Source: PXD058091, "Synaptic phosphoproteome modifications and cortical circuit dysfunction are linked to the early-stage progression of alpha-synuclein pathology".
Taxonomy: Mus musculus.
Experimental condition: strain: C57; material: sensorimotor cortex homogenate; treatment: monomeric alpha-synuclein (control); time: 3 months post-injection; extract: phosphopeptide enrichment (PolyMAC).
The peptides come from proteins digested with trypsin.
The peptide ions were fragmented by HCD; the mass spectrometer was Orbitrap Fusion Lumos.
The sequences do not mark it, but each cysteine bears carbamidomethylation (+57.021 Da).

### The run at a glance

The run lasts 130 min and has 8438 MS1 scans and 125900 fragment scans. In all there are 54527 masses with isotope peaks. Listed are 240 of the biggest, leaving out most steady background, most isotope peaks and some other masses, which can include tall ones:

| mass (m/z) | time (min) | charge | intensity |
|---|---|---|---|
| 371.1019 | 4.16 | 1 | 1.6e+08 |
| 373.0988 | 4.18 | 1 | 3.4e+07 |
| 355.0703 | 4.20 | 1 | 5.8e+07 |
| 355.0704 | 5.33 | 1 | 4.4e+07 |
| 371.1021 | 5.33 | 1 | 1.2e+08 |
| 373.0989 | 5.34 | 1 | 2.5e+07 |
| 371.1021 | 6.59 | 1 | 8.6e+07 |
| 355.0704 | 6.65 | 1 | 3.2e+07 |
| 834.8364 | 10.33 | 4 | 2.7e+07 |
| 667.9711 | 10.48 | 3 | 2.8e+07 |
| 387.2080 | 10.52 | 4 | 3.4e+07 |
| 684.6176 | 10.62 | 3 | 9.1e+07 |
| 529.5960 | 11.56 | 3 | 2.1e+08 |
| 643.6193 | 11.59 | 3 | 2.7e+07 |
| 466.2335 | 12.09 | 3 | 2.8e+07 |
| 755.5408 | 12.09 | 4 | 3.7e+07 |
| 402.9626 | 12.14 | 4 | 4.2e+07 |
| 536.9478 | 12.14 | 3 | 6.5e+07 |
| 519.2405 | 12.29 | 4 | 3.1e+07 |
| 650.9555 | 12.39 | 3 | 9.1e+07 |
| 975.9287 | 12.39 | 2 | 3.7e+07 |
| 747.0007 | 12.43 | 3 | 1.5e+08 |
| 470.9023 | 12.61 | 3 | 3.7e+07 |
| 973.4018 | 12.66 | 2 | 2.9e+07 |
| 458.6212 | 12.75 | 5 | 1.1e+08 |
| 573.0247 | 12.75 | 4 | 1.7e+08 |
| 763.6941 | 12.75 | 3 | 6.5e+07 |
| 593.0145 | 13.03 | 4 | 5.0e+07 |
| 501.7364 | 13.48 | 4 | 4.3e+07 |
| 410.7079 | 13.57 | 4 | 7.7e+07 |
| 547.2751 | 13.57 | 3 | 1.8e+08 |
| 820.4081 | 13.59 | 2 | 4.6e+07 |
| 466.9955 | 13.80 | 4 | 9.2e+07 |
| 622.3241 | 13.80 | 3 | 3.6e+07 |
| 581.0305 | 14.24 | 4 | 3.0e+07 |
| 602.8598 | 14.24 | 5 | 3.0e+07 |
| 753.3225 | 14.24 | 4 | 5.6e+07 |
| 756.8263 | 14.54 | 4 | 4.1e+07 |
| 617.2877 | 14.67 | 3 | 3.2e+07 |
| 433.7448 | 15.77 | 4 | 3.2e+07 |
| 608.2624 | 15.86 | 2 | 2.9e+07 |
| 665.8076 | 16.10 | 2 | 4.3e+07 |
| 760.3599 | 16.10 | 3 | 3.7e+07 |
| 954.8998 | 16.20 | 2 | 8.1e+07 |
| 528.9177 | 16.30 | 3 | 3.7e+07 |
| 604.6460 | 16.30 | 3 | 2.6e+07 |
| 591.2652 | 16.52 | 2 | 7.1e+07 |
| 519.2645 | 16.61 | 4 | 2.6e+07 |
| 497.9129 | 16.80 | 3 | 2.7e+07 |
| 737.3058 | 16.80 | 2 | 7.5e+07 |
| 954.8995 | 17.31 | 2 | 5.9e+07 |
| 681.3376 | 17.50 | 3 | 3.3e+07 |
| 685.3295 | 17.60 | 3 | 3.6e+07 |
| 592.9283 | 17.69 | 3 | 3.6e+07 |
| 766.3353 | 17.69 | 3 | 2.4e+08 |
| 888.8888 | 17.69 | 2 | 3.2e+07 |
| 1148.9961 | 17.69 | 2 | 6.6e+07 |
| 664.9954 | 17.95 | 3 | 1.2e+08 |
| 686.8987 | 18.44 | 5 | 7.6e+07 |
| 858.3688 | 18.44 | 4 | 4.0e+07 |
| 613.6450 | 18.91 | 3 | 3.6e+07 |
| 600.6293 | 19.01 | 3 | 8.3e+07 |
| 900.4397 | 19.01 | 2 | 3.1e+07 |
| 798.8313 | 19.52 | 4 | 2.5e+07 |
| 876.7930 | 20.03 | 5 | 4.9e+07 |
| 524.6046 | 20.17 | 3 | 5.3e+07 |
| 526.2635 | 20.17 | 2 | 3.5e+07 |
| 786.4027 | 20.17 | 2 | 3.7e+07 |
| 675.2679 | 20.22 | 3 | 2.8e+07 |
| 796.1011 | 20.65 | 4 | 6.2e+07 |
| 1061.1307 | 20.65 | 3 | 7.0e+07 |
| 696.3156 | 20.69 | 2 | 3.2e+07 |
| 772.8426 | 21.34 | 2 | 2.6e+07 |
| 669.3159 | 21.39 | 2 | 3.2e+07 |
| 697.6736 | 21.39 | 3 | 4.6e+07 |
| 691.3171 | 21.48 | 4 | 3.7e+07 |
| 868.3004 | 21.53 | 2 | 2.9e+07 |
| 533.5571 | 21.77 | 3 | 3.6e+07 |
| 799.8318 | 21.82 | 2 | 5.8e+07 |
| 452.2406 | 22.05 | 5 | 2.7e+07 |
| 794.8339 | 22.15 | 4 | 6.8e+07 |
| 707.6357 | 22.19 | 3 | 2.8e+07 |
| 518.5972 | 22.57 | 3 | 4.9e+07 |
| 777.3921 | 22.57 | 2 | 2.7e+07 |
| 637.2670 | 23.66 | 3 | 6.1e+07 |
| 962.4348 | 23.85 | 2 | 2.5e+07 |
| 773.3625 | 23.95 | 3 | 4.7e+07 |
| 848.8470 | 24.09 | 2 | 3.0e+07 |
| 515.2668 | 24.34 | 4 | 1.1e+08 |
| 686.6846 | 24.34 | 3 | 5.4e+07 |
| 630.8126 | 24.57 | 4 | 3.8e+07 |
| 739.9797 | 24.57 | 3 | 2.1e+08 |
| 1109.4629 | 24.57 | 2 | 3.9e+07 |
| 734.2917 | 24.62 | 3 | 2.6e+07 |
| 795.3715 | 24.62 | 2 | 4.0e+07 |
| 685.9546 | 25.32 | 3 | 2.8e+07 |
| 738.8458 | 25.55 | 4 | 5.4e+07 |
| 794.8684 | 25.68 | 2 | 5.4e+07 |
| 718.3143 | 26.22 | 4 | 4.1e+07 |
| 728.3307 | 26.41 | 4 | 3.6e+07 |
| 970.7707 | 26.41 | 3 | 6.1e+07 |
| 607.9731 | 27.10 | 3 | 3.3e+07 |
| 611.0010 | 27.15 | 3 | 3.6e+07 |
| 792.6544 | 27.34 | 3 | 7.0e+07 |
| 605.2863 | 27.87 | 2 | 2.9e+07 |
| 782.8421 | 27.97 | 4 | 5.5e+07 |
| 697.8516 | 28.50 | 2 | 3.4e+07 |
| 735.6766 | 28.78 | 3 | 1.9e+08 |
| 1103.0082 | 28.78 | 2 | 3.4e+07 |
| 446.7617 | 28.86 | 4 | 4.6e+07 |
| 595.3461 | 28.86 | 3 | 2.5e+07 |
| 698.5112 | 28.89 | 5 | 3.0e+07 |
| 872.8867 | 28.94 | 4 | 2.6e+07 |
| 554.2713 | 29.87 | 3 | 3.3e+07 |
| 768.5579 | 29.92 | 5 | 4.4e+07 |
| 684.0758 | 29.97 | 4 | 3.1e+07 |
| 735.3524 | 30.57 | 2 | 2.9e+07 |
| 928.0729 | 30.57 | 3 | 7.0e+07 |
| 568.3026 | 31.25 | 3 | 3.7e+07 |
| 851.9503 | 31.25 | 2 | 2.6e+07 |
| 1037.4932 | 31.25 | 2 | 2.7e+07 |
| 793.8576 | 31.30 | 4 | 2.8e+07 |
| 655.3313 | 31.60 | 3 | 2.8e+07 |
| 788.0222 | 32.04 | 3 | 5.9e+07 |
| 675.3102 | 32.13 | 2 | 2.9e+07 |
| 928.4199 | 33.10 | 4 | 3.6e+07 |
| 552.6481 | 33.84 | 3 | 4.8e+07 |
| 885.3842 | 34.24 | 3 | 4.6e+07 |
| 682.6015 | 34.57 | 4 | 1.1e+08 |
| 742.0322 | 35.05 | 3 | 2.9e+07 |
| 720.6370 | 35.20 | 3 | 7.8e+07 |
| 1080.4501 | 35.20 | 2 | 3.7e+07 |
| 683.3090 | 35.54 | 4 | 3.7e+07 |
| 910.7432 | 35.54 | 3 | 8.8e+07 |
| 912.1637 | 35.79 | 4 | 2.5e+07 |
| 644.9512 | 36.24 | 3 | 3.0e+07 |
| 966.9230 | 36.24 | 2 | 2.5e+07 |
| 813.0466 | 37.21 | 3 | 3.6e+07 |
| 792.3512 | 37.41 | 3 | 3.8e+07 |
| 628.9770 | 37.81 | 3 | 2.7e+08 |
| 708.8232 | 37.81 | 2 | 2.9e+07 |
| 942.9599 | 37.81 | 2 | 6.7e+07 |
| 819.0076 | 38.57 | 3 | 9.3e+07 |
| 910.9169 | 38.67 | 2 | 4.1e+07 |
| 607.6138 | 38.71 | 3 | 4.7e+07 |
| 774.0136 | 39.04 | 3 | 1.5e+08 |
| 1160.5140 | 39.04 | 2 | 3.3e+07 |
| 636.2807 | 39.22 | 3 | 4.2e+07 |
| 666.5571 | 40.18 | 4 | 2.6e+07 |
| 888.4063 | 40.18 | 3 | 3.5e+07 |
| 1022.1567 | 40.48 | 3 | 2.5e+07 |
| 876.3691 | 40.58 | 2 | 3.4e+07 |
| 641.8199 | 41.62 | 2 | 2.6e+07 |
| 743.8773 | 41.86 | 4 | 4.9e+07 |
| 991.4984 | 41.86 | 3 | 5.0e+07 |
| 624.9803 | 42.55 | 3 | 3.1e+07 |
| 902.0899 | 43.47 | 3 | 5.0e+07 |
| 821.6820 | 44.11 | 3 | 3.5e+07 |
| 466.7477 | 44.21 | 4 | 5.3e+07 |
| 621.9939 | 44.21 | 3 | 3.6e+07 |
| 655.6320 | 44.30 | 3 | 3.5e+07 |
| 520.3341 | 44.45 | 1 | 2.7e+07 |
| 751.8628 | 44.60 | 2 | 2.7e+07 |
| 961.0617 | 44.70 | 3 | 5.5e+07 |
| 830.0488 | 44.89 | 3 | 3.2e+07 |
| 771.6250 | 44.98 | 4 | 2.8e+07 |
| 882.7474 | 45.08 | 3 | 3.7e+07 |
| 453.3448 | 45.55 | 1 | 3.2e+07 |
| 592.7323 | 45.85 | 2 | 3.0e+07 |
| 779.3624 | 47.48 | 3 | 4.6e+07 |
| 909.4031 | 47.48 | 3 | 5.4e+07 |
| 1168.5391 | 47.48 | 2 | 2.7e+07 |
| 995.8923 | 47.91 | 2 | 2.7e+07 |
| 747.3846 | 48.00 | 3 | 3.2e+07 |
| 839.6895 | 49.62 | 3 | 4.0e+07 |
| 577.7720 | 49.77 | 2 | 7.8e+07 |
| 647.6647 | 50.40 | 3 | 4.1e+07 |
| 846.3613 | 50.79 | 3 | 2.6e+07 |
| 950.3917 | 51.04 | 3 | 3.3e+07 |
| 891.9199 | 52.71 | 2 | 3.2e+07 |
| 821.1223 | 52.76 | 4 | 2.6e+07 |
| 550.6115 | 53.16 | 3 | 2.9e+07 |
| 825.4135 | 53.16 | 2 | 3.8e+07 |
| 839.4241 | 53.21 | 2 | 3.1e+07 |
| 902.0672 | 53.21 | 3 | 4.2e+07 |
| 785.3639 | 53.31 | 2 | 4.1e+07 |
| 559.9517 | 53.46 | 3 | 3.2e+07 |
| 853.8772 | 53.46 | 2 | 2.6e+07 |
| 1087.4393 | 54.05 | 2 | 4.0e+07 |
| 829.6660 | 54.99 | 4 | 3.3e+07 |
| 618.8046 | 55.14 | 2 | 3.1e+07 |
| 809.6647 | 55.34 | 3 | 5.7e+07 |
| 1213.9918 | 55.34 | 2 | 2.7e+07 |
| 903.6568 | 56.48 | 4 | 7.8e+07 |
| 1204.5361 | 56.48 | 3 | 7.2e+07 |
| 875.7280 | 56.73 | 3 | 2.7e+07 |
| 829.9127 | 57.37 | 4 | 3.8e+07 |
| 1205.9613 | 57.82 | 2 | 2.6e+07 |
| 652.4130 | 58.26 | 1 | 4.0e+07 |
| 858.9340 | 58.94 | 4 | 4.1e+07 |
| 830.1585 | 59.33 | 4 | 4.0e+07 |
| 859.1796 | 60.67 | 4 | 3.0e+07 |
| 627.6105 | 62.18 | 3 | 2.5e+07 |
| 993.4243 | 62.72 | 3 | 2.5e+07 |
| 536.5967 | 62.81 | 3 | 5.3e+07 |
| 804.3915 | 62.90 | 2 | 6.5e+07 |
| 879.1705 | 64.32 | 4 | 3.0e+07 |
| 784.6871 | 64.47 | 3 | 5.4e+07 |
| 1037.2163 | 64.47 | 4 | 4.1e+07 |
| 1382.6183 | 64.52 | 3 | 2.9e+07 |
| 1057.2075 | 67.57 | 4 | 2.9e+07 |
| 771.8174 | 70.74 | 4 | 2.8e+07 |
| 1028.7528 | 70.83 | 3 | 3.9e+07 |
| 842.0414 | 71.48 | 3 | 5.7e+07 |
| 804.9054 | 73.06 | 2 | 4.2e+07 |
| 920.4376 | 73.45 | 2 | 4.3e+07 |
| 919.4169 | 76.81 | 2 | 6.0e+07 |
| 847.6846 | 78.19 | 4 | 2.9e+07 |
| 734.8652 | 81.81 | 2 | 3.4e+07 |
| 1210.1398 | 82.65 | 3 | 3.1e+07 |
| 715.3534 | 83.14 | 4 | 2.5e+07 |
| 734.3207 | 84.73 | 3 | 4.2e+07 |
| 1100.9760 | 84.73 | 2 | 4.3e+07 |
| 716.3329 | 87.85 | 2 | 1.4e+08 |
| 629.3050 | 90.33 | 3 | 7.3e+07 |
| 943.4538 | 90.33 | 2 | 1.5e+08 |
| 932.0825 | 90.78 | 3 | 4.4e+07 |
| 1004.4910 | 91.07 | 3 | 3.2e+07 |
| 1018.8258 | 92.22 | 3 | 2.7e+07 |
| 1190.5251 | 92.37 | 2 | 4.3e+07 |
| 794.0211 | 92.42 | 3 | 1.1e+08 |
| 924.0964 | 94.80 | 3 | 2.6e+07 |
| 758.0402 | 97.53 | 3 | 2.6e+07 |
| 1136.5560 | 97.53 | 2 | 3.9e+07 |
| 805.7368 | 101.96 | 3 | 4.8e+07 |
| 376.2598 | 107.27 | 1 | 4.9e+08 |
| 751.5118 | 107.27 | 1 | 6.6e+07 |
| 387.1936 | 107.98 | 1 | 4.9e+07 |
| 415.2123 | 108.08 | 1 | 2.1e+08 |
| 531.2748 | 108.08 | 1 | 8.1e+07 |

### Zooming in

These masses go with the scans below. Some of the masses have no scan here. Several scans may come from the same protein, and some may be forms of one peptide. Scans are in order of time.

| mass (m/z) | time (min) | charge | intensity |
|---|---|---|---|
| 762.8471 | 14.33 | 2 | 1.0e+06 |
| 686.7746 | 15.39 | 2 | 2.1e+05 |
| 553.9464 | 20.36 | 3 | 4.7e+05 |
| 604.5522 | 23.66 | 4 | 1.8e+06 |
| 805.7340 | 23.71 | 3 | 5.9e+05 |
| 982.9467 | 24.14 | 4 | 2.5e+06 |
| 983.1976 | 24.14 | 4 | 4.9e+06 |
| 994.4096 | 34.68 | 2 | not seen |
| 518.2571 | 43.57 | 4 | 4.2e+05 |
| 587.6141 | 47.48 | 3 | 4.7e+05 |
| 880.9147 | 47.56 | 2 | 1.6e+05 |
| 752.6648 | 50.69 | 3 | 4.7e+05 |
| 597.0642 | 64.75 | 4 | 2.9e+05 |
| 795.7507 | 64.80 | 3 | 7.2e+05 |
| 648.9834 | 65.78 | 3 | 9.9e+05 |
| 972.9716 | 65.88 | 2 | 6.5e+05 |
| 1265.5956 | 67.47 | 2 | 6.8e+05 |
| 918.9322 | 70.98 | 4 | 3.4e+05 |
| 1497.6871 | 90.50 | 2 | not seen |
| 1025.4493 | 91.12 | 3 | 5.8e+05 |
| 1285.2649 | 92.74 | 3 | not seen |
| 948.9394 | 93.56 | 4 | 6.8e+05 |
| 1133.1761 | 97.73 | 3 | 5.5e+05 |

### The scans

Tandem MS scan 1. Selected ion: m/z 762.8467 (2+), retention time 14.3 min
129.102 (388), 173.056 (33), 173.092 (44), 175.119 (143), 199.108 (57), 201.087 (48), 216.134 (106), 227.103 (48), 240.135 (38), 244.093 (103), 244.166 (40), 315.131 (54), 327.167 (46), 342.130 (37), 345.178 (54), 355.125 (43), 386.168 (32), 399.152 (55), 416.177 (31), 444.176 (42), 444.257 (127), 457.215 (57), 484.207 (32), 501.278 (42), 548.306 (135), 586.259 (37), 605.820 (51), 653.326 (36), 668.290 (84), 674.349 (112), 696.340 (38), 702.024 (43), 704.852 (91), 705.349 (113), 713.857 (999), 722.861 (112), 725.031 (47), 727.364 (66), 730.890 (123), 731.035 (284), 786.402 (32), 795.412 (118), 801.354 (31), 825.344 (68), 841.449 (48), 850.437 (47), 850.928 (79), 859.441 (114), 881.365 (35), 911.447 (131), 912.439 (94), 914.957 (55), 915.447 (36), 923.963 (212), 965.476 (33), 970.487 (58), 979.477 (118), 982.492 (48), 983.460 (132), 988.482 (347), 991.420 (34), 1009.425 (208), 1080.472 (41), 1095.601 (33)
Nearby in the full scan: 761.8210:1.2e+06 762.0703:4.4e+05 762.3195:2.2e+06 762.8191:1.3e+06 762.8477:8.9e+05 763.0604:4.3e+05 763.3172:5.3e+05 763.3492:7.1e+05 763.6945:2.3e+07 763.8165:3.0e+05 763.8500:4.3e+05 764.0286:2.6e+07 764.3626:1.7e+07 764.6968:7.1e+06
Suggested sequence: unassigned

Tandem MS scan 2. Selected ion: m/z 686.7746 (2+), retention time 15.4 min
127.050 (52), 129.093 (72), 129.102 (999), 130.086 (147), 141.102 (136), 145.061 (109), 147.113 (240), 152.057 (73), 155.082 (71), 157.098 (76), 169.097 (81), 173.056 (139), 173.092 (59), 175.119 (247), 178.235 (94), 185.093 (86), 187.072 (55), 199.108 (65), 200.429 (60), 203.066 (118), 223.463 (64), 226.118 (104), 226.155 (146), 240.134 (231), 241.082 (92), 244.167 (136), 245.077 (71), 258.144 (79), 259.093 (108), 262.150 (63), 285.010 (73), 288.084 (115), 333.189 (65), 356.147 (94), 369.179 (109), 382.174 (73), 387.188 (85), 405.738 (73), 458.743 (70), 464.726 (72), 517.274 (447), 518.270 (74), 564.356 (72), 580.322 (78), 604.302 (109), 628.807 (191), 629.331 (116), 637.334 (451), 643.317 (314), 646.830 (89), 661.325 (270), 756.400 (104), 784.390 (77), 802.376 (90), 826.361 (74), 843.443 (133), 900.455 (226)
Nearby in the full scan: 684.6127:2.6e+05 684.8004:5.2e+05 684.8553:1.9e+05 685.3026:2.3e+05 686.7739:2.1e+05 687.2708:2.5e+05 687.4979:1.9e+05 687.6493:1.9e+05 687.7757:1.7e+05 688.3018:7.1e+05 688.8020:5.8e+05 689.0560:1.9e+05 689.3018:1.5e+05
Suggested sequence: DGDSGS(+79.97)LGSPSASR - 85% or DGDSGSLGS(+79.97)PSASR - 15%
Localization is not certain.
From: Sphingomyelin phosphodiesterase 3 (Smpd3, Q9JJY3)
Explained peaks for the first candidate: 175.119: y1, 262.150: y2, 333.189: y3, 517.274: y5, 604.302: y6, 661.325: y7, 173.056: b2, 288.084: b3, 643.317: y7-H2O, 756.400: y8-H2O, 843.443: y9-H3PO4, 900.455: y10-H3PO4, 145.061: a2, 240.134: internal-LGS-H2O, 258.144: internal-LGS

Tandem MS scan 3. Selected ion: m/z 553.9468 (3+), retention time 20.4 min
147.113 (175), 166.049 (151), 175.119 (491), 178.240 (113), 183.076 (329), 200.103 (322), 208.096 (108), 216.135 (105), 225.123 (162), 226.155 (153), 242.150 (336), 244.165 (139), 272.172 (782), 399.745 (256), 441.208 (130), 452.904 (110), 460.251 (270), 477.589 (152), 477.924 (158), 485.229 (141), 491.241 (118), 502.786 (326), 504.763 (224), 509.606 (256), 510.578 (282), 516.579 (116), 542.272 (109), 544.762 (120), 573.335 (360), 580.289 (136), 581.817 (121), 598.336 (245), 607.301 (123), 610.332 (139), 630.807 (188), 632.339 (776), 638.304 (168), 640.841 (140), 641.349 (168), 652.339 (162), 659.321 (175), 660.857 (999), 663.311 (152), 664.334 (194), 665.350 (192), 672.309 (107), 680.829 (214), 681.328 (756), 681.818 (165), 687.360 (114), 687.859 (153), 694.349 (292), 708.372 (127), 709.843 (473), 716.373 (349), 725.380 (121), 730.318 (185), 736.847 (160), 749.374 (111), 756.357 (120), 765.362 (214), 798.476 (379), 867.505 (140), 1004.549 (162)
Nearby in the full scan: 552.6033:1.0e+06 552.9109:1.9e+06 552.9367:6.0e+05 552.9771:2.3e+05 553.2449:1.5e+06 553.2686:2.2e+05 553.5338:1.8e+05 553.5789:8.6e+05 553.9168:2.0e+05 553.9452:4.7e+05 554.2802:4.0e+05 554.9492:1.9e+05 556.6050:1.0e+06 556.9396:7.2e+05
Suggested sequence: LQTSQHS(+79.97)PKLGVER - 99%
From: IQ motif and SEC7 domain-containing protein 3 (Iqsec3, Q3TES0)
Explained peaks: 175.119: y1, 460.251: y4, 573.335: y5, 798.476: y7, 399.745: y7 2+, 659.321: y11 2+, 709.843: y12 2+, 242.150: b2, 867.505: y8-H3PO4, 502.786: y9-H3PO4 2+, 610.332: y11-H3PO4 2+, 660.857: y12-H3PO4 2+, 765.362: y13-NH3 2+, 225.123: b2-NH3

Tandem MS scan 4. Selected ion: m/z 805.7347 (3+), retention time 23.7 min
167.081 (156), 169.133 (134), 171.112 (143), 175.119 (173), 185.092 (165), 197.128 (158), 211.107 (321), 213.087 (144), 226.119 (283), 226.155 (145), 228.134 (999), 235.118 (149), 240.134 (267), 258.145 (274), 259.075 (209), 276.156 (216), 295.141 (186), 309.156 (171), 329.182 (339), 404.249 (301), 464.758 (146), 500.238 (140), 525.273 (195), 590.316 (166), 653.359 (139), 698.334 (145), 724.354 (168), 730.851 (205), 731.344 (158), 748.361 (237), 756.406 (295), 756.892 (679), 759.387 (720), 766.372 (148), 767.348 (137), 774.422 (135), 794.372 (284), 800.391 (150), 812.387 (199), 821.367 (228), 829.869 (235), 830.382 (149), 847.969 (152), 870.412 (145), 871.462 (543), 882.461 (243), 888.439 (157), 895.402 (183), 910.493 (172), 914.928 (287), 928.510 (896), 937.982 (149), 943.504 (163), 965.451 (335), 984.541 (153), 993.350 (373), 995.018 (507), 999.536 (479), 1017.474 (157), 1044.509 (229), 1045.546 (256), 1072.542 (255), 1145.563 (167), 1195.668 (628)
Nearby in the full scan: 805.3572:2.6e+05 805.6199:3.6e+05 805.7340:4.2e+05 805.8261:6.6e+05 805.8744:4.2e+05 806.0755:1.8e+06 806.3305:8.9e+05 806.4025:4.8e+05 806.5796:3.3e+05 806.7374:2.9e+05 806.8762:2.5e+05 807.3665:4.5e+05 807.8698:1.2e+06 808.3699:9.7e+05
Suggested sequence: VQTPQS(+79.97)PHQHPVAPGAIADKEK - 99%
From: IQ motif and SEC7 domain-containing protein 3 (Iqsec3, Q3TES0)
Explained peaks: 276.156: y2, 404.249: y3, 590.316: y5, 928.510: y9, 464.758: y9 2+, 999.536: y10, 1195.668: y12, 228.134: b2, 329.182: b3, 821.367: b15 2+, 258.145: y2-H2O, 910.493: y9-H2O, 882.461: y17-H3PO4 2+, 995.018: y19-H3PO4 2+, 1045.546: y20-H3PO4 2+, 211.107: b2-NH3, 812.387: b15-H2O 2+, 169.133: internal-PV-CO, 171.112: internal-VA, 197.128: internal-PV, 226.119: internal-PQ, 235.118: internal-PH, 500.238: internal-PHQH

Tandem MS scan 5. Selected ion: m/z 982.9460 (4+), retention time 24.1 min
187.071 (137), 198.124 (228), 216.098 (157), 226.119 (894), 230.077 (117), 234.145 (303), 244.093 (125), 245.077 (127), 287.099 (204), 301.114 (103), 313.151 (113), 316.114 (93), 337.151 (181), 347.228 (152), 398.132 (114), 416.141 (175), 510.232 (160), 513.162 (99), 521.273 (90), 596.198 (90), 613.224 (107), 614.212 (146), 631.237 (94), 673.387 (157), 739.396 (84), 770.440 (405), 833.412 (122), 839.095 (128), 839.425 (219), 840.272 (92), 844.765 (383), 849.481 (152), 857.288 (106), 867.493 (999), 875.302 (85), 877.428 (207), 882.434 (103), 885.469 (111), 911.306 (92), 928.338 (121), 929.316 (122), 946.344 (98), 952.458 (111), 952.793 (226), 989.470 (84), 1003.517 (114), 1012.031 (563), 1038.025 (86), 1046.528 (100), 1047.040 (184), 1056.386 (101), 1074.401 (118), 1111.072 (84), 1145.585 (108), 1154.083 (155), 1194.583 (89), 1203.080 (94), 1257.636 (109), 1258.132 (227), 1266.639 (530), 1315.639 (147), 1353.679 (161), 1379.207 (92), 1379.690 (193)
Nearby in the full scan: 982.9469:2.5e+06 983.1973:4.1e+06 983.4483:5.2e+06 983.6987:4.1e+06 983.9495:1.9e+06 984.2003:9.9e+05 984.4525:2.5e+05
Suggested sequence: DGGGENTDEAQPQPQSQS(+79.97)PSSNKRPSNSTPPPTQLSK - 80% or DGGGENTDEAQPQPQS(+79.97)QSPSSNKRPSNSTPPPTQLSK - 5%
Localization is not certain.
From: Serine/threonine-protein phosphatase 2A 56 kDa regulatory subunit (Ppp2r5d, Q7TNL5)
Explained peaks for the first candidate: 234.145: y2, 347.228: y3, 673.387: y6, 770.440: y7, 867.493: y8, 1012.031: y19 2+, 1203.080: y22 2+, 1315.639: y24 2+, 877.428: y24 3+, 952.458: y26 3+, 230.077: b3, 287.099: b4, 416.141: b5, 631.237: b7, 875.302: b9, 946.344: b10, 1074.401: b11, 849.481: y8-H2O, 1003.517: y19-NH3 2+, 1154.083: y22-H3PO4 2+, 1266.639: y24-H3PO4 2+, 1379.207: y26-H3PO4 2+, 398.132: b5-H2O, 513.162: b6-NH3, 613.224: b7-H2O, 857.288: b9-H2O, 929.316: b10-NH3, 1056.386: b11-H2O, 187.071: internal-GE, 198.124: internal-QP-CO, 216.098: internal-NT, 226.119: internal-QP, 244.093: internal-EN, 245.077: internal-DE, 301.114: internal-GEN, 313.151: internal-PQS, 316.114: internal-DEA, 521.273: internal-PPPTQ, 952.793: y26 3+ isotope

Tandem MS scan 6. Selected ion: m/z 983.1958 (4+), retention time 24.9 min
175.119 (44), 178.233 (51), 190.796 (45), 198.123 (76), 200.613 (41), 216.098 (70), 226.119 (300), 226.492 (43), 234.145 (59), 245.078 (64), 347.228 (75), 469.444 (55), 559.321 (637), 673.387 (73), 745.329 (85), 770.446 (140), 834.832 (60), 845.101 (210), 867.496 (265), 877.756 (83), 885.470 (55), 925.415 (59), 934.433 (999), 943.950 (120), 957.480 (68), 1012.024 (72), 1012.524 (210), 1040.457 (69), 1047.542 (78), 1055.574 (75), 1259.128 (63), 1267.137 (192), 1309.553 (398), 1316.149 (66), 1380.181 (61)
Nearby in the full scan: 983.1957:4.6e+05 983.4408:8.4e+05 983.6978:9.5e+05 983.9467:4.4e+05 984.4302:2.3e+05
Suggested sequence: DGGGENTDEAQPQPQSQS(+79.97)PSSNKRPSNSTPPPTQLSK selected as M+1 - 30% or DGGGENT(+79.97)DEAQPQPQSQSPSSNKRPSN(+0.98)STPPPTQLSK - 10% or DGGGENT(+79.97)DEAQPQPQSQSPSSN(+0.98)KRPSNSTPPPTQLSK - 5% or DGGGENTDEAQPQPQS(+79.97)QSPSSNKRPSNSTPPPTQLSK selected as M+1 - 5%
From: Serine/threonine-protein phosphatase 2A 56 kDa regulatory subunit (Ppp2r5d, Q7TNL5), if the peptide is right
Explained peaks for the first candidate: 234.145: y2, 347.228: y3, 673.387: y6, 770.446: y7, 867.496: y8, 1055.574: y10, 1012.024: y19 2+, 1012.524: y19 2+ isotope

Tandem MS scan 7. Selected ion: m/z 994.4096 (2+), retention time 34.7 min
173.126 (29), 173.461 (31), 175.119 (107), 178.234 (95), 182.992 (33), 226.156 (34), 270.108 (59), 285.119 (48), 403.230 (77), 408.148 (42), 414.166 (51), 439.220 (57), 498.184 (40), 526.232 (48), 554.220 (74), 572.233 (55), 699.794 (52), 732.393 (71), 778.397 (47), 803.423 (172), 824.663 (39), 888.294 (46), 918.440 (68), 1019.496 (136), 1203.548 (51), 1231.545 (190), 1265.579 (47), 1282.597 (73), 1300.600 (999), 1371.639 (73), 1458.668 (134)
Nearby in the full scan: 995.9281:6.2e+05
Suggested sequence: GSGTESAPS(+79.97)DTDASLEVER - 99%
From: Tectonin beta-propeller repeat-containing protein 1 (Tecpr1, Q80VP0)
Explained peaks: 175.119: y1, 403.230: y3, 732.393: y6, 803.423: y7, 918.440: y8, 1019.496: y9, 699.794: y12 2+, 1203.548: y11-H3PO4, 1300.600: y12-H3PO4, 1371.639: y13-H3PO4, 1458.668: y14-H3PO4, 285.119: b4-H2O, 414.166: b5-H2O, 572.233: b7-H2O

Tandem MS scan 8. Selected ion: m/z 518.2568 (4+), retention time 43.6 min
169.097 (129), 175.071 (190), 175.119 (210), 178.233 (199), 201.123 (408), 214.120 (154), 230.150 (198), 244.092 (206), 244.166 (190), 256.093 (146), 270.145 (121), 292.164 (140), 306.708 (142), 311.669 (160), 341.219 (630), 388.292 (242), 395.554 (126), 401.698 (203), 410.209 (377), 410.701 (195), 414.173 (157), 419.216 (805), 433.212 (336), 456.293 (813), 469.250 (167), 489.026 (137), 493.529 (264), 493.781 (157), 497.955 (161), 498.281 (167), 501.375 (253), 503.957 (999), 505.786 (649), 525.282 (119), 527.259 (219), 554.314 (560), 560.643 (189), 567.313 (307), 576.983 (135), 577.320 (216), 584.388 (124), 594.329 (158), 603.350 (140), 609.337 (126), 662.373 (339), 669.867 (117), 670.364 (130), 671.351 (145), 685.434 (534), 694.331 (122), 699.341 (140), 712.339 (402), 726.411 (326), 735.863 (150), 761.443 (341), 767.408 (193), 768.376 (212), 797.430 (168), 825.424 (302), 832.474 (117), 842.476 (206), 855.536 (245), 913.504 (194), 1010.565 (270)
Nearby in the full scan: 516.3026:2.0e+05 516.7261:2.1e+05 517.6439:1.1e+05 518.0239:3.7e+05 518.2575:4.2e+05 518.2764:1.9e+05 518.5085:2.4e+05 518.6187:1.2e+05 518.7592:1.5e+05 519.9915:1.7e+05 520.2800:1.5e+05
Suggested sequence: DQLRDAS(+79.97)PPPAFKPEPPK - 99%
From: Tight junction protein 2 (Tjp2, Q9Z0U1)
Explained peaks: 244.166: y2, 341.219: y3, 567.313: y5, 842.476: y7, 913.504: y8, 1010.565: y9, 505.786: y9 2+, 554.314: y10 2+, 244.092: b2, 699.341: b6, 594.329: y11-NH3 2+, 433.212: b8-H3PO4 2+, 292.164: internal-PPP

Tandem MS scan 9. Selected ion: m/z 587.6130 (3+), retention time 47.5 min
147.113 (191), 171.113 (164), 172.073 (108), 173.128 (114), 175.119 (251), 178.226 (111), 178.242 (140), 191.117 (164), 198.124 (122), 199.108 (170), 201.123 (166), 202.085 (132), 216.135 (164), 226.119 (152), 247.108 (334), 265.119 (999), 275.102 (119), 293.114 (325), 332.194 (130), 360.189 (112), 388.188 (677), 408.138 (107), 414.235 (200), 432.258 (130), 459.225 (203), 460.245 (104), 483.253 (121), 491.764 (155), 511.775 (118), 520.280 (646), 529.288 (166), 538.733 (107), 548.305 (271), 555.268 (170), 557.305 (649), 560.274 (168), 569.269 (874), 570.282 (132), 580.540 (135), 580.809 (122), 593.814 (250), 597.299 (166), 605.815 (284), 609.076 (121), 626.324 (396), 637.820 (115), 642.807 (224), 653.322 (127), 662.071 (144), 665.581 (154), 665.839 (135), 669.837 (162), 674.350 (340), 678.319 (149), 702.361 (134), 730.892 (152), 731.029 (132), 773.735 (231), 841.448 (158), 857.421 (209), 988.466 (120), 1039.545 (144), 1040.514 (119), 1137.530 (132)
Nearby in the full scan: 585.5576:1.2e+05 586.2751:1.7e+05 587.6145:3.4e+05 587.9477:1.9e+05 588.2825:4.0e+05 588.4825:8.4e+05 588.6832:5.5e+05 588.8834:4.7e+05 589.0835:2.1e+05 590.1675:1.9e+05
Suggested sequence: EYLAFPTSKS(+79.97)PGAGQK - 95%
From: Sphingomyelin phosphodiesterase 3 (Smpd3, Q9JJY3)
Explained peaks: 147.113: y1, 332.194: y3, 460.245: y5, 557.305: y6, 1137.530: y11, 569.269: y11 2+, 642.807: y12 2+, 678.319: y13 2+, 293.114: b2, 626.324: y7-H3PO4, 841.448: y9-H3PO4, 1039.545: y11-H3PO4, 520.280: y11-H3PO4 2+, 593.814: y12-H3PO4 2+, 275.102: b2-H2O, 388.188: b3-H2O, 459.225: b4-H2O, 265.119: a2, 171.113: internal-PT-CO, 198.124: internal-SK-H2O, 199.108: internal-PT, 216.135: internal-SK, 226.119: internal-PGA, 414.235: internal-PTSK

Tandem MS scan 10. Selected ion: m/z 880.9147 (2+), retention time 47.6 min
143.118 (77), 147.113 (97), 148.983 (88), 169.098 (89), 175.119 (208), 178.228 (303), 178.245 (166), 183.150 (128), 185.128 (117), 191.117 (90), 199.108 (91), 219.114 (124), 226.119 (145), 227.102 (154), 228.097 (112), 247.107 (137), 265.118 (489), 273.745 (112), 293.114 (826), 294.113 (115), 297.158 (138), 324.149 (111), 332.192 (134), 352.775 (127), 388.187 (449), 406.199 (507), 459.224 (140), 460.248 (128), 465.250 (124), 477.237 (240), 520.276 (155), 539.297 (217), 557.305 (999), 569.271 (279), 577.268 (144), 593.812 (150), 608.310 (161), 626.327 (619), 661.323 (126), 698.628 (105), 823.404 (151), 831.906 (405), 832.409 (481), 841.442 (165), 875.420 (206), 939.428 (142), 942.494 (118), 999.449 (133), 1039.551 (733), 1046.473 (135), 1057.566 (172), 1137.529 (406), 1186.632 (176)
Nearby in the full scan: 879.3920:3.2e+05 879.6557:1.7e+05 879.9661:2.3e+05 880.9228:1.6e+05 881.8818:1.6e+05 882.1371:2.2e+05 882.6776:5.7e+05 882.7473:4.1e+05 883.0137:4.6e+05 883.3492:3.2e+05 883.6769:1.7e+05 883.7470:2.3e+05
The same neutral mass as scan 9, at another charge and at about the same time. The peaks in common include scan 9's b2, y1, y3, y5, y6, y11 and y11 2+.
Suggested sequence: EYLAFPTSKS(+79.97)PGAGQK - 98%
From: Sphingomyelin phosphodiesterase 3 (Smpd3, Q9JJY3)
Explained peaks: 147.113: y1, 332.192: y3, 460.248: y5, 557.305: y6, 939.428: y9, 1137.529: y11, 569.271: y11 2+, 293.114: b2, 406.199: b3, 477.237: b4, 626.327: y7-H3PO4, 942.494: y10-H3PO4, 1039.551: y11-H3PO4, 520.276: y11-H3PO4 2+, 1186.632: y12-H3PO4, 593.812: y12-H3PO4 2+, 388.187: b3-H2O, 459.224: b4-H2O, 265.118: a2, 185.128: internal-LA, 191.117: internal-AF-CO, 199.108: internal-PT, 219.114: internal-AF, 226.119: internal-PGA

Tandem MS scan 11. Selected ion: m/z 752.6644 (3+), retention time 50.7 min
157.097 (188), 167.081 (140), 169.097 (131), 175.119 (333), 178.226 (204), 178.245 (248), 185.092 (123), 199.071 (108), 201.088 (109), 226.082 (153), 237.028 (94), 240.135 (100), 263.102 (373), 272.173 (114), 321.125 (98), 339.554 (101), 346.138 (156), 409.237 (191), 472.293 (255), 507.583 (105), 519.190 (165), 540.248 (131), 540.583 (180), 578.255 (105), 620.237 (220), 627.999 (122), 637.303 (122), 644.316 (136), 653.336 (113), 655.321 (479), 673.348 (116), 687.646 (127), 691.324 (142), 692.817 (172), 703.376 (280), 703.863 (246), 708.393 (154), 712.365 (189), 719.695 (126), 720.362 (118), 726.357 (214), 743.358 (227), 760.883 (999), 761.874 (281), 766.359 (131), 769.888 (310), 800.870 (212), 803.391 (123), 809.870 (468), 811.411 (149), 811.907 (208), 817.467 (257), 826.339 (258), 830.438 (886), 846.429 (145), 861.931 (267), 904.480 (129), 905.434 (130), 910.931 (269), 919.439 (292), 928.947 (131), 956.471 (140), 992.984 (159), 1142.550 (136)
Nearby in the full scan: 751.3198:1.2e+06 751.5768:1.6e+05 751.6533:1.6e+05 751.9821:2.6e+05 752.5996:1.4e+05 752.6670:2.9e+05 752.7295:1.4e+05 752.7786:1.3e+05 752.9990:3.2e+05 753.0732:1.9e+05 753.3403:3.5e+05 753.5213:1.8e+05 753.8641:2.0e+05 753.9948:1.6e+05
Suggested sequence: (+42.01)-MFDTTPHSGRSS(+79.97)PSSSPSLR - 75% or (+42.01)-MFDTTPHSGRS(+79.97)SPSSSPSLR - 15% or (+42.01)-MFDTTPHS(+79.97)GRSSPSSSPSLR - 10%
Localization is not certain.
From: Protein Aster-A (Gramd1a, Q8VEF1)
Explained peaks for the first candidate: 175.119: y1, 472.293: y4, 830.438: y8, 692.817: y13 2+, 809.870: y15 2+, 910.931: y17 2+, 321.125: b2, 712.365: y14-H3PO4 2+, 760.883: y15-H3PO4 2+, 800.870: y15-H2O 2+, 811.411: y16-H3PO4 2+, 861.931: y17-H3PO4 2+, 919.439: y18-H3PO4 2+, 992.984: y19-H3PO4 2+, 519.190: b4-H2O, 620.237: b5-H2O, 578.255: b10-NH3 2+, 811.907: y16-H3PO4 2+ isotope

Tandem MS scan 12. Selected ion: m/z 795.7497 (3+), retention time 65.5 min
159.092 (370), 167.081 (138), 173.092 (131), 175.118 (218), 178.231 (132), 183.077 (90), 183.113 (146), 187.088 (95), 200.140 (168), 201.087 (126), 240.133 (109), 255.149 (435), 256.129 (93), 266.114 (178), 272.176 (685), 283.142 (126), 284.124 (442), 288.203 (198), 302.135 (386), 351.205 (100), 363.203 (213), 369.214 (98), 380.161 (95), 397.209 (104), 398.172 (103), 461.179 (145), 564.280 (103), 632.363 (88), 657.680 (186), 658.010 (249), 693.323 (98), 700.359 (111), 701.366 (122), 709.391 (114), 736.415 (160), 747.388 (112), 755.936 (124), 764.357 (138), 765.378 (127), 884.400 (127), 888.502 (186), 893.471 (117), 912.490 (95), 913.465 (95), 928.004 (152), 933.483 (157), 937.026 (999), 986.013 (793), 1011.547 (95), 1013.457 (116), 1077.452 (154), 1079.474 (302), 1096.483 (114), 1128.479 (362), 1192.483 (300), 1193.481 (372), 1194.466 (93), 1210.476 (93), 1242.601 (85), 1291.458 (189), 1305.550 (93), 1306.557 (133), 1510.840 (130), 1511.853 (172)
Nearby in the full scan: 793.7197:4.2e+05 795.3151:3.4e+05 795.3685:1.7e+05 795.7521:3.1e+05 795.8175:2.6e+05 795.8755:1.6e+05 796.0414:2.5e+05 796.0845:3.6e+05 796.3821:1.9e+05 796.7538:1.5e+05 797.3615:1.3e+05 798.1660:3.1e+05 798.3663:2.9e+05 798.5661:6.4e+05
Suggested sequence: EATLPPVS(+79.97)PPKAALSVDEVEKK - 90%
From: Eukaryotic translation initiation factor 4 gamma 1 (Eif4g1, Q6NZJ6)
Explained peaks: 632.363: y5, 747.388: y6, 933.483: y8, 1510.840: y14, 755.936: y14 2+, 986.013: y18 2+, 201.087: b2, 302.135: b3, 888.502: y17-H3PO4 2+, 937.026: y18-H3PO4 2+, 183.077: b2-H2O, 284.124: b3-H2O, 397.209: b4-H2O, 173.092: a2, 461.179: internal-PPVS(+79.97), 1511.853: y14 isotope

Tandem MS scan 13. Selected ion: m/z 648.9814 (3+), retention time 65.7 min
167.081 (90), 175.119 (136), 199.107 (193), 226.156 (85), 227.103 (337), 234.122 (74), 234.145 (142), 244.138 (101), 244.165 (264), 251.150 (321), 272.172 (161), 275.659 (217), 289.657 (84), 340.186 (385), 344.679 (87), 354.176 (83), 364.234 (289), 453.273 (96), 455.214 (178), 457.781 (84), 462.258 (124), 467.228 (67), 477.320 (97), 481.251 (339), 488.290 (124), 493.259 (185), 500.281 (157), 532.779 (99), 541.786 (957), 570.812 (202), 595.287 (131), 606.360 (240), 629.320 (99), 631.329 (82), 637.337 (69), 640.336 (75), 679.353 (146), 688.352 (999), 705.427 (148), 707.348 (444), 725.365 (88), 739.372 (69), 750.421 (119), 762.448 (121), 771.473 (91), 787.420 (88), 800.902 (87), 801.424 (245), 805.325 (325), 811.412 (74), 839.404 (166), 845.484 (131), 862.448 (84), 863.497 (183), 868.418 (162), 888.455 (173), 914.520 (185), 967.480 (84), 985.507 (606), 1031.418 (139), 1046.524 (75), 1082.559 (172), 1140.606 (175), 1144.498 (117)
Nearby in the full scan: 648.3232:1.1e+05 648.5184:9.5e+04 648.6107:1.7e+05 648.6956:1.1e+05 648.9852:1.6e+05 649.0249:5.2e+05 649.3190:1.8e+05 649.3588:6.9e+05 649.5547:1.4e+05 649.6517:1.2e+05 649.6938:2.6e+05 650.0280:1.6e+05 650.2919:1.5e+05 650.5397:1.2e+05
Suggested sequence: SRPAS(+79.97)PEPELLPELDSK - 95% or S(+79.97)RPASPEPELLPELDSK - 5%
Localization is not certain.
From: Kinesin-like protein KIF1A (Kif1a, P33173)
Explained peaks for the first candidate: 234.145: y2, 462.258: y4, 688.352: y6, 344.679: y6 2+, 801.424: y7, 914.520: y8, 1140.606: y10, 570.812: y10 2+, 244.138: b2, 805.325: b7, 1031.418: b9, 1144.498: b10, 481.251: b5-H3PO4, 289.657: b6-H3PO4 2+, 707.348: b7-H3PO4, 354.176: b7-H3PO4 2+, 467.228: b9-H3PO4 2+, 1046.524: b10-H3PO4, 340.186: internal-PEL, 453.273: internal-PELL, 455.214: internal-PELD

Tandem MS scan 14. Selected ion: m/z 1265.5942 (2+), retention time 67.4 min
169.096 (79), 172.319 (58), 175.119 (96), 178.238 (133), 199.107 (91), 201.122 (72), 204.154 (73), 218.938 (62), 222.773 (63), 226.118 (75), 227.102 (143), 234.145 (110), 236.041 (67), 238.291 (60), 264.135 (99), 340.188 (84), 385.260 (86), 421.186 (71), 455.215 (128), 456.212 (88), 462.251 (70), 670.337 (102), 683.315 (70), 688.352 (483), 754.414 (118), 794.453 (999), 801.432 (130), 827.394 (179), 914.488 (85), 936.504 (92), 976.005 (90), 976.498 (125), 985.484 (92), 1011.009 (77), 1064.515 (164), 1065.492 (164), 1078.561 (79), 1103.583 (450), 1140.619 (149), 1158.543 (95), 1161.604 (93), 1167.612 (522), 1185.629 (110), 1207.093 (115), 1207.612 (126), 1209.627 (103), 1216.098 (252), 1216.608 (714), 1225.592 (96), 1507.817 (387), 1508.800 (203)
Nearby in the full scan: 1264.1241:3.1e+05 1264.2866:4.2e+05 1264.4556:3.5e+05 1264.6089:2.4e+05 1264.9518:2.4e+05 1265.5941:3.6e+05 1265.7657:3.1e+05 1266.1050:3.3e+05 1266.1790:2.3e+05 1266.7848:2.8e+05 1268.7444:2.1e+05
Suggested sequence: GAPAPS(+79.97)PPTS(+79.97)PPPLPPDPQPSPLR - 80% or GAPAPS(+79.97)PPT(+79.97)SPPPLPPDPQPSPLR - 5%
Localization is not certain.
From: IQ motif and SEC7 domain-containing protein 3 (Iqsec3, Q3TES0)
Explained peaks for the first candidate: 175.119: y1, 385.260: y3, 794.453: y7, 1103.583: y10, 1507.817: y14, 754.414: y14 2+, 985.484: y18 2+, 226.118: b3, 936.504: y18-H3PO4 2+, 976.498: y18-H2O 2+, 1216.608: p-H3PO4 2+

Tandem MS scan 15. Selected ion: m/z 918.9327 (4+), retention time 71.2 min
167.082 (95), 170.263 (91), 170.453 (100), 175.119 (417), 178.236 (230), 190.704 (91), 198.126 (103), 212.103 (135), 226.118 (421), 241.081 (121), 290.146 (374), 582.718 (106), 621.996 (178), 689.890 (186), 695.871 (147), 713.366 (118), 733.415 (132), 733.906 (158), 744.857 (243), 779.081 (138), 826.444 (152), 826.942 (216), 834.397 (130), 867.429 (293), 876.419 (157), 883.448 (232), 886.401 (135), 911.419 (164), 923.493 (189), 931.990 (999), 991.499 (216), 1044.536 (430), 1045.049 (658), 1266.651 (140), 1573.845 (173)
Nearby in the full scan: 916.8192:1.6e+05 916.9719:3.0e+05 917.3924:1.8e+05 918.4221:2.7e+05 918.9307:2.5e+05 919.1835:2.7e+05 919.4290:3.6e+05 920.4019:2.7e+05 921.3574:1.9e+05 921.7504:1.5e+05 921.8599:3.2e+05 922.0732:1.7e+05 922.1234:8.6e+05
Suggested sequence: TAST(+79.97)PT(+79.97)PPQTGGSLEPQPNGESPQVAVIIRPDDR - 15% or TAST(+79.97)PTPPQTGGS(+79.97)LEPQPNGESPQVAVIIRPDDR - 5% or TASTPT(+79.97)PPQTGGS(+79.97)LEPQPNGESPQVAVIIRPDDR - 5% or TAS(+79.97)T(+79.97)PTPPQTGGSLEPQPNGESPQVAVIIRPDDR - 5%
Localization is not certain.
From: Eukaryotic translation initiation factor 4 gamma 1 (Eif4g1, Q6NZJ6), if the peptide is right
Explained peaks for the first candidate: 175.119: y1, 290.146: y2, 689.890: y12 2+, 733.415: y13 2+, 826.444: y15 2+, 883.448: y16 2+, 931.990: y17 2+, 1044.536: y19 2+, 923.493: y17-NH3 2+, 826.942: y15 2+ isotope

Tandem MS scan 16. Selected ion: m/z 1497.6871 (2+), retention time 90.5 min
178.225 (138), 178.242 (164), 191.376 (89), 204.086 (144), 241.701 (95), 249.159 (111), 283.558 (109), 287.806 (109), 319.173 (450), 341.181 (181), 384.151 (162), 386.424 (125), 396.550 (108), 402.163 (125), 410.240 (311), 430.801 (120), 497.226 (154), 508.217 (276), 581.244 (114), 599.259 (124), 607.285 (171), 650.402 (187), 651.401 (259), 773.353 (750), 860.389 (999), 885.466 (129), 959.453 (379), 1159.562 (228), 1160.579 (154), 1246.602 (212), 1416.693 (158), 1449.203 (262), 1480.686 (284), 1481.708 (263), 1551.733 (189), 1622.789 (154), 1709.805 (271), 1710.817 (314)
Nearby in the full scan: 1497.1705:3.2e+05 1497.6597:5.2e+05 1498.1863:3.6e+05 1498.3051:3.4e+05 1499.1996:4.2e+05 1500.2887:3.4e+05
Suggested sequence: IYIDS(+79.97)PTNTSISAASFSSLVSPQGGDGSR - 60% or IYIDSPTNTS(+79.97)ISAASFSSLVSPQGGDGSR - 15% or IYIDSPTNT(+79.97)SISAASFSSLVSPQGGDGSR - 10% or IYIDSPT(+79.97)NTSISAASFSSLVSPQGGDGSR - 5%
Localization is not certain.
From: Sphingomyelin phosphodiesterase 3 (Smpd3, Q9JJY3)
Explained peaks for the first candidate: 319.173: y3, 773.353: y8, 860.389: y9, 959.453: y10, 1159.562: y12, 1246.602: y13, 1480.686: y15, 1551.733: y16, 1622.789: y17, 1709.805: y18, 1416.693: b14-H3PO4, 249.159: a2, 1710.817: y18 isotope

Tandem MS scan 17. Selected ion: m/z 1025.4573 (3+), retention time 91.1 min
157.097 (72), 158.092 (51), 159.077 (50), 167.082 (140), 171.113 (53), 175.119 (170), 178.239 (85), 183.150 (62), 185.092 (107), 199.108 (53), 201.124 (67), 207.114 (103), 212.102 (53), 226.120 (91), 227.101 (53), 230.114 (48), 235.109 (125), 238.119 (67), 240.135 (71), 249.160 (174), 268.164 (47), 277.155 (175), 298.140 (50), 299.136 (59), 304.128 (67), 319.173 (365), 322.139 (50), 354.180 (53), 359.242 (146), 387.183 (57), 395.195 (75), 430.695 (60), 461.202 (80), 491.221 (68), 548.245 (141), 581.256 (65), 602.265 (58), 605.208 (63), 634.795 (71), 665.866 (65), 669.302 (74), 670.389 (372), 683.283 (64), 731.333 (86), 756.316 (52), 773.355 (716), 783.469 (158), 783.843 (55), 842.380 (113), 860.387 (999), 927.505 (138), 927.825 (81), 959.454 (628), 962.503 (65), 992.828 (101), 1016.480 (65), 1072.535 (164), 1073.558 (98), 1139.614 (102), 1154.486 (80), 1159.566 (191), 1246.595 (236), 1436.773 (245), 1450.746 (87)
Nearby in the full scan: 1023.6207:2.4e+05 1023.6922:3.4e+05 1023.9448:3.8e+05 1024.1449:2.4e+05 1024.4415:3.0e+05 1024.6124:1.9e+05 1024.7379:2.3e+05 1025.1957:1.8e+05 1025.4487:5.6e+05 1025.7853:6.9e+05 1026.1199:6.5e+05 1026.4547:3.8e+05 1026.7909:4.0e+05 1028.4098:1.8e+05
Suggested sequence: IYIDS(+79.97)PTNTSISAAS(+79.97)FSSLVSPQGGDGSR - 20% or IYIDS(+79.97)PTNTS(+79.97)ISAASFSSLVSPQGGDGSR - 20% or IYIDS(+79.97)PT(+79.97)NTSISAASFSSLVSPQGGDGSR - 15% or IYIDS(+79.97)PTNT(+79.97)SISAASFSSLVSPQGGDGSR - 10%
Localization is not certain.
From: Sphingomyelin phosphodiesterase 3 (Smpd3, Q9JJY3), if the peptide is right
Explained peaks for the first candidate: 175.119: y1, 319.173: y3, 491.221: y5, 548.245: y6, 773.355: y8, 387.183: y8 2+, 860.387: y9, 430.695: y9 2+, 959.454: y10, 1072.535: y11, 1159.566: y12, 1246.595: y13, 277.155: b2, 158.092: y1-NH3, 756.316: y8-NH3, 842.380: y9-H2O, 1154.486: b10-H2O, 249.160: a2, 157.097: internal-SP-CO, 159.077: internal-SA, 167.082: internal-SP-H2O, 171.113: internal-PT-CO, 185.092: internal-SP, 199.108: internal-PT, 201.124: internal-SI, 207.114: internal-FS-CO, 212.102: internal-SAA-H2O, 226.120: internal-PQ, 230.114: internal-SAA, 235.109: internal-FS, 304.128: internal-FSS-H2O, 322.139: internal-FSS

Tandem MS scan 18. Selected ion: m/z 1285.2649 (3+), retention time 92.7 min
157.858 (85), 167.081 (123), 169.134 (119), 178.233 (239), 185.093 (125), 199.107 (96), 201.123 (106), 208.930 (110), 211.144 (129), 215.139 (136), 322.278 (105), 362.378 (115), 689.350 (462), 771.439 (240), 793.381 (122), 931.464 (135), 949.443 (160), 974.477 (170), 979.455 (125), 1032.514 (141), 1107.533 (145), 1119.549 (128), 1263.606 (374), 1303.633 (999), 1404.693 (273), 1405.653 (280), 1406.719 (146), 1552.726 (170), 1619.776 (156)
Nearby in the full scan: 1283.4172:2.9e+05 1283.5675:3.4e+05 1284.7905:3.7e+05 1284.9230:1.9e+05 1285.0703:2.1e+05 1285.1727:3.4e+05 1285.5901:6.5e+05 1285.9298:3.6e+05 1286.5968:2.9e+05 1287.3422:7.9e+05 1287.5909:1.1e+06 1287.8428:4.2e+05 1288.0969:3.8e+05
Suggested sequence: LSEMSVTLMRDPS(+79.97)MS(+79.97)PLGAATLTPSSTCPSLIEGR selected as M+1 - 25% or LSEMSVTLMRDPSMS(+79.97)PLGAAT(+79.97)LTPSSTCPSLIEGR selected as M+1 - 15% or LSEMSVTLMRDPSMS(+79.97)PLGAATLT(+79.97)PSSTCPSLIEGR selected as M+1 - 10%
Localization is not certain.
From: Kinesin-like protein KIF1A (Kif1a, P33173), if the peptide is right
Explained peaks for the first candidate: 771.439: y7, 931.464: y8, 1032.514: y9, 1119.549: y10, 1303.633: y12, 1404.693: y13, 201.123: b2, 1263.606: b11, 974.477: b9-H2O, 167.081: internal-PS-H2O, 185.093: internal-PS, 199.107: internal-TP, 211.144: internal-PL, 215.139: internal-TL

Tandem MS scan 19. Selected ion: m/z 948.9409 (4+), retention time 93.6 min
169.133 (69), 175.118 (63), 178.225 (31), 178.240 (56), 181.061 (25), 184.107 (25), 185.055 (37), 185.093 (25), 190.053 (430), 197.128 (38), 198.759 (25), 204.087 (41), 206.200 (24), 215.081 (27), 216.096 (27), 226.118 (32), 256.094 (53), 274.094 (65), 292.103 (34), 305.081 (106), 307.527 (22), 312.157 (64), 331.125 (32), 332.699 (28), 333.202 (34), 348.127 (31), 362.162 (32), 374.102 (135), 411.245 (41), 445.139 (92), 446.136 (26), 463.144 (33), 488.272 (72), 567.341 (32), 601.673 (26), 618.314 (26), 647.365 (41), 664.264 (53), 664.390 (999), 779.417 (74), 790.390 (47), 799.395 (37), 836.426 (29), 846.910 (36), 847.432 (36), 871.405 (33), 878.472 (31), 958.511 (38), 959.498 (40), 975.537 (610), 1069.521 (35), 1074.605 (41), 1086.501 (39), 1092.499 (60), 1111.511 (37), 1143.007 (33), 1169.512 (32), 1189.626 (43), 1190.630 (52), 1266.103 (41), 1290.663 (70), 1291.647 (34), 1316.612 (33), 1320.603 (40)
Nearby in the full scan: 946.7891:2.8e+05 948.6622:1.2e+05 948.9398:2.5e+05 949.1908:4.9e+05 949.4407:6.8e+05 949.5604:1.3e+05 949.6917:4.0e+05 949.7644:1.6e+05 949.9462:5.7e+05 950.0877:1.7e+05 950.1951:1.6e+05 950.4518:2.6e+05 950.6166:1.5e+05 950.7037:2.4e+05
Suggested sequence: (+42.01)-M(+15.99)DSASQDINLNS(+79.97)PNKGVLSDFMTDVPVDPGVVHR - 45% or (+42.01)-M(+15.99)DS(+79.97)ASQDINLNSPNKGVLSDFMTDVPVDPGVVHR - 20% or (+42.01)-M(+15.99)DSASQDINLNSPNKGVLS(+79.97)DFMTDVPVDPGVVHR - 15%
Localization is not certain.
From: Tumor protein D54 (Tpd52l2, Q9CYZ2)
Explained peaks for the first candidate: 175.118: y1, 411.245: y3, 567.341: y5, 664.390: y6, 332.699: y6 2+, 779.417: y7, 878.472: y8, 975.537: y9, 488.272: y9 2+, 1074.605: y10, 1189.626: y11, 1290.663: y12, 190.053: b1, 305.081: b2, 463.144: b4, 647.365: y6-NH3, 958.511: y9-NH3, 374.102: b3-H2O, 445.139: b4-H2O, 169.133: internal-VP-CO, 197.128: internal-VP, 216.096: internal-SQ, 312.157: internal-DVP, 331.125: internal-SQD, 1190.630: y11 isotope

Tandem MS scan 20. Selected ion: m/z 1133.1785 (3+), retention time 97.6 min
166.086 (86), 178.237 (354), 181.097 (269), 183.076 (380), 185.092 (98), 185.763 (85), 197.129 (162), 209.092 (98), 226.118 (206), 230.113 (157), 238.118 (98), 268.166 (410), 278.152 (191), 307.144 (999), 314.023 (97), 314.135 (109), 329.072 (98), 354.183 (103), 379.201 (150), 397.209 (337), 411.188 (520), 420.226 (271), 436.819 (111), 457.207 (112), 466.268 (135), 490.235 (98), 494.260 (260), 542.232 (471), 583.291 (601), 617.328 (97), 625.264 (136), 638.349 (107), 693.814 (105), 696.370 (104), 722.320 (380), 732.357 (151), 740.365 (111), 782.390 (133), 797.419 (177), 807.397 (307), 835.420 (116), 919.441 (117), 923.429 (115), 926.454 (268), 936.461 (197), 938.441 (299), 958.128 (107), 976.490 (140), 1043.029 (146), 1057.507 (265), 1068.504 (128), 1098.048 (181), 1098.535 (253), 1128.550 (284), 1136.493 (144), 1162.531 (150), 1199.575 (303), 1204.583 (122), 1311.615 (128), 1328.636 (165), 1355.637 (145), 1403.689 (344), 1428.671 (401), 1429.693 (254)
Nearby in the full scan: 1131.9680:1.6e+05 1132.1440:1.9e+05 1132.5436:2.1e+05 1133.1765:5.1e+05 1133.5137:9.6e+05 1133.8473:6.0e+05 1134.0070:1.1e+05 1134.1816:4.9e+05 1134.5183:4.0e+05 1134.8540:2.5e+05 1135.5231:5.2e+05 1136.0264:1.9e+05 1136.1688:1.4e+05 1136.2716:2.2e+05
Suggested sequence: (+42.01)-SALT(+79.97)PPTDMPT(+79.97)PTTDKITQAAMETIYLCK - 60% or (+42.01)-SALT(+79.97)PPTDMPTPT(+79.97)TDKITQAAMETIYLCK - 15% or (+42.01)-SALT(+79.97)PPTDMPTPTT(+79.97)DKITQAAMETIYLCK - 10% or (+42.01)-S(+79.97)ALTPPTDMPT(+79.97)PTTDKITQAAMETIYLCK - 5%
Localization is not certain.
From: Protein RUFY3 (Rufy3, Q9D394)
Explained peaks for the first candidate: 307.144: y2, 420.226: y3, 583.291: y4, 696.370: y5, 797.419: y6, 926.454: y7, 1057.507: y8, 1128.550: y9, 1199.575: y10, 1428.671: y12, 835.420: y14 2+, 183.076: b2-H2O, 397.209: b4-H3PO4, 494.260: b5-H3PO4, 807.397: b8-H3PO4, 938.441: b9-H3PO4, 314.135: internal-PTD, 411.188: internal-PPTD

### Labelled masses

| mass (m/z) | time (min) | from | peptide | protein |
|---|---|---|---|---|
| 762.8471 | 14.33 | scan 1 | unlabelled | - |
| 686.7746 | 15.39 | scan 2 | DGDSGS(+79.97)LGSPSASR (site uncertain) | Smpd3 |
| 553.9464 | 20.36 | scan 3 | LQTSQHS(+79.97)PKLGVER | Iqsec3 |
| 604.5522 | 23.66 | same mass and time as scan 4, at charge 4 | VQTPQS(+79.97)PHQHPVAPGAIADKEK | Iqsec3 |
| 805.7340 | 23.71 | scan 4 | VQTPQS(+79.97)PHQHPVAPGAIADKEK | Iqsec3 |
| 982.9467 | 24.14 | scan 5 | DGGGENTDEAQPQPQSQS(+79.97)PSSNKRPSNSTPPPTQLSK (site uncertain) | Ppp2r5d |
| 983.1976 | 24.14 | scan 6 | DGGGENTDEAQPQPQSQS(+79.97)PSSNKRPSNSTPPPTQLSK selected as M+1 (only a guess) | Ppp2r5d, if the peptide is right |
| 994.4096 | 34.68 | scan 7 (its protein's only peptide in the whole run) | GSGTESAPS(+79.97)DTDASLEVER | Tecpr1 (rests on one peptide) |
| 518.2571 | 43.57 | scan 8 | DQLRDAS(+79.97)PPPAFKPEPPK | Tjp2 |
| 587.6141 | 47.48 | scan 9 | EYLAFPTSKS(+79.97)PGAGQK | Smpd3 |
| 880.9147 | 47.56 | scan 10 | EYLAFPTSKS(+79.97)PGAGQK | Smpd3 |
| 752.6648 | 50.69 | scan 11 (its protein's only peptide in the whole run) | (+42.01)-MFDTTPHSGRSS(+79.97)PSSSPSLR (site uncertain) | Gramd1a (rests on one peptide) |
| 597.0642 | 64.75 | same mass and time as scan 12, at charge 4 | EATLPPVS(+79.97)PPKAALSVDEVEKK | Eif4g1 |
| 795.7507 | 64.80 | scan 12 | EATLPPVS(+79.97)PPKAALSVDEVEKK | Eif4g1 |
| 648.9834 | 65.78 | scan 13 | SRPAS(+79.97)PEPELLPELDSK (site uncertain) | Kif1a |
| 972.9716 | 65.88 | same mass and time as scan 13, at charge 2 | SRPAS(+79.97)PEPELLPELDSK (site uncertain) | Kif1a |
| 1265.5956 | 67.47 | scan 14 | GAPAPS(+79.97)PPTS(+79.97)PPPLPPDPQPSPLR (site uncertain) | Iqsec3 |
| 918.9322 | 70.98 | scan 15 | TAST(+79.97)PT(+79.97)PPQTGGSLEPQPNGESPQVAVIIRPDDR (only a guess) | Eif4g1, if the peptide is right |
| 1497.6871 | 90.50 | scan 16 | IYIDS(+79.97)PTNTSISAASFSSLVSPQGGDGSR (site uncertain) | Smpd3 |
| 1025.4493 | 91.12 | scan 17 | IYIDS(+79.97)PTNTSISAAS(+79.97)FSSLVSPQGGDGSR (only a guess) | Smpd3, if the peptide is right |
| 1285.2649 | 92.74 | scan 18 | LSEMSVTLMRDPS(+79.97)MS(+79.97)PLGAATLTPSSTCPSLIEGR selected as M+1 (only a guess) | Kif1a, if the peptide is right |
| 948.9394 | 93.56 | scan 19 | (+42.01)-M(+15.99)DSASQDINLNS(+79.97)PNKGVLSDFMTDVPVDPGVVHR (site uncertain) | Tpd52l2 |
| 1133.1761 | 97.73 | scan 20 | (+42.01)-SALT(+79.97)PPTDMPT(+79.97)PTTDKITQAAMETIYLCK (site uncertain) | Rufy3 |

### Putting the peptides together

- Scans 2, 9, 10 and 16: 3 peptides of Sphingomyelin phosphodiesterase 3 (Smpd3, Q9JJY3). These scans cover residues 169-197, 284-297 and 578-593 of its 655 residues. Scan 17 may belong here too.
- Scans 3, 4 and 14: 3 peptides of IQ motif and SEC7 domain-containing protein 3 (Iqsec3, Q3TES0). These scans cover residues 127-148 and 1049-1086 of its 1195 residues.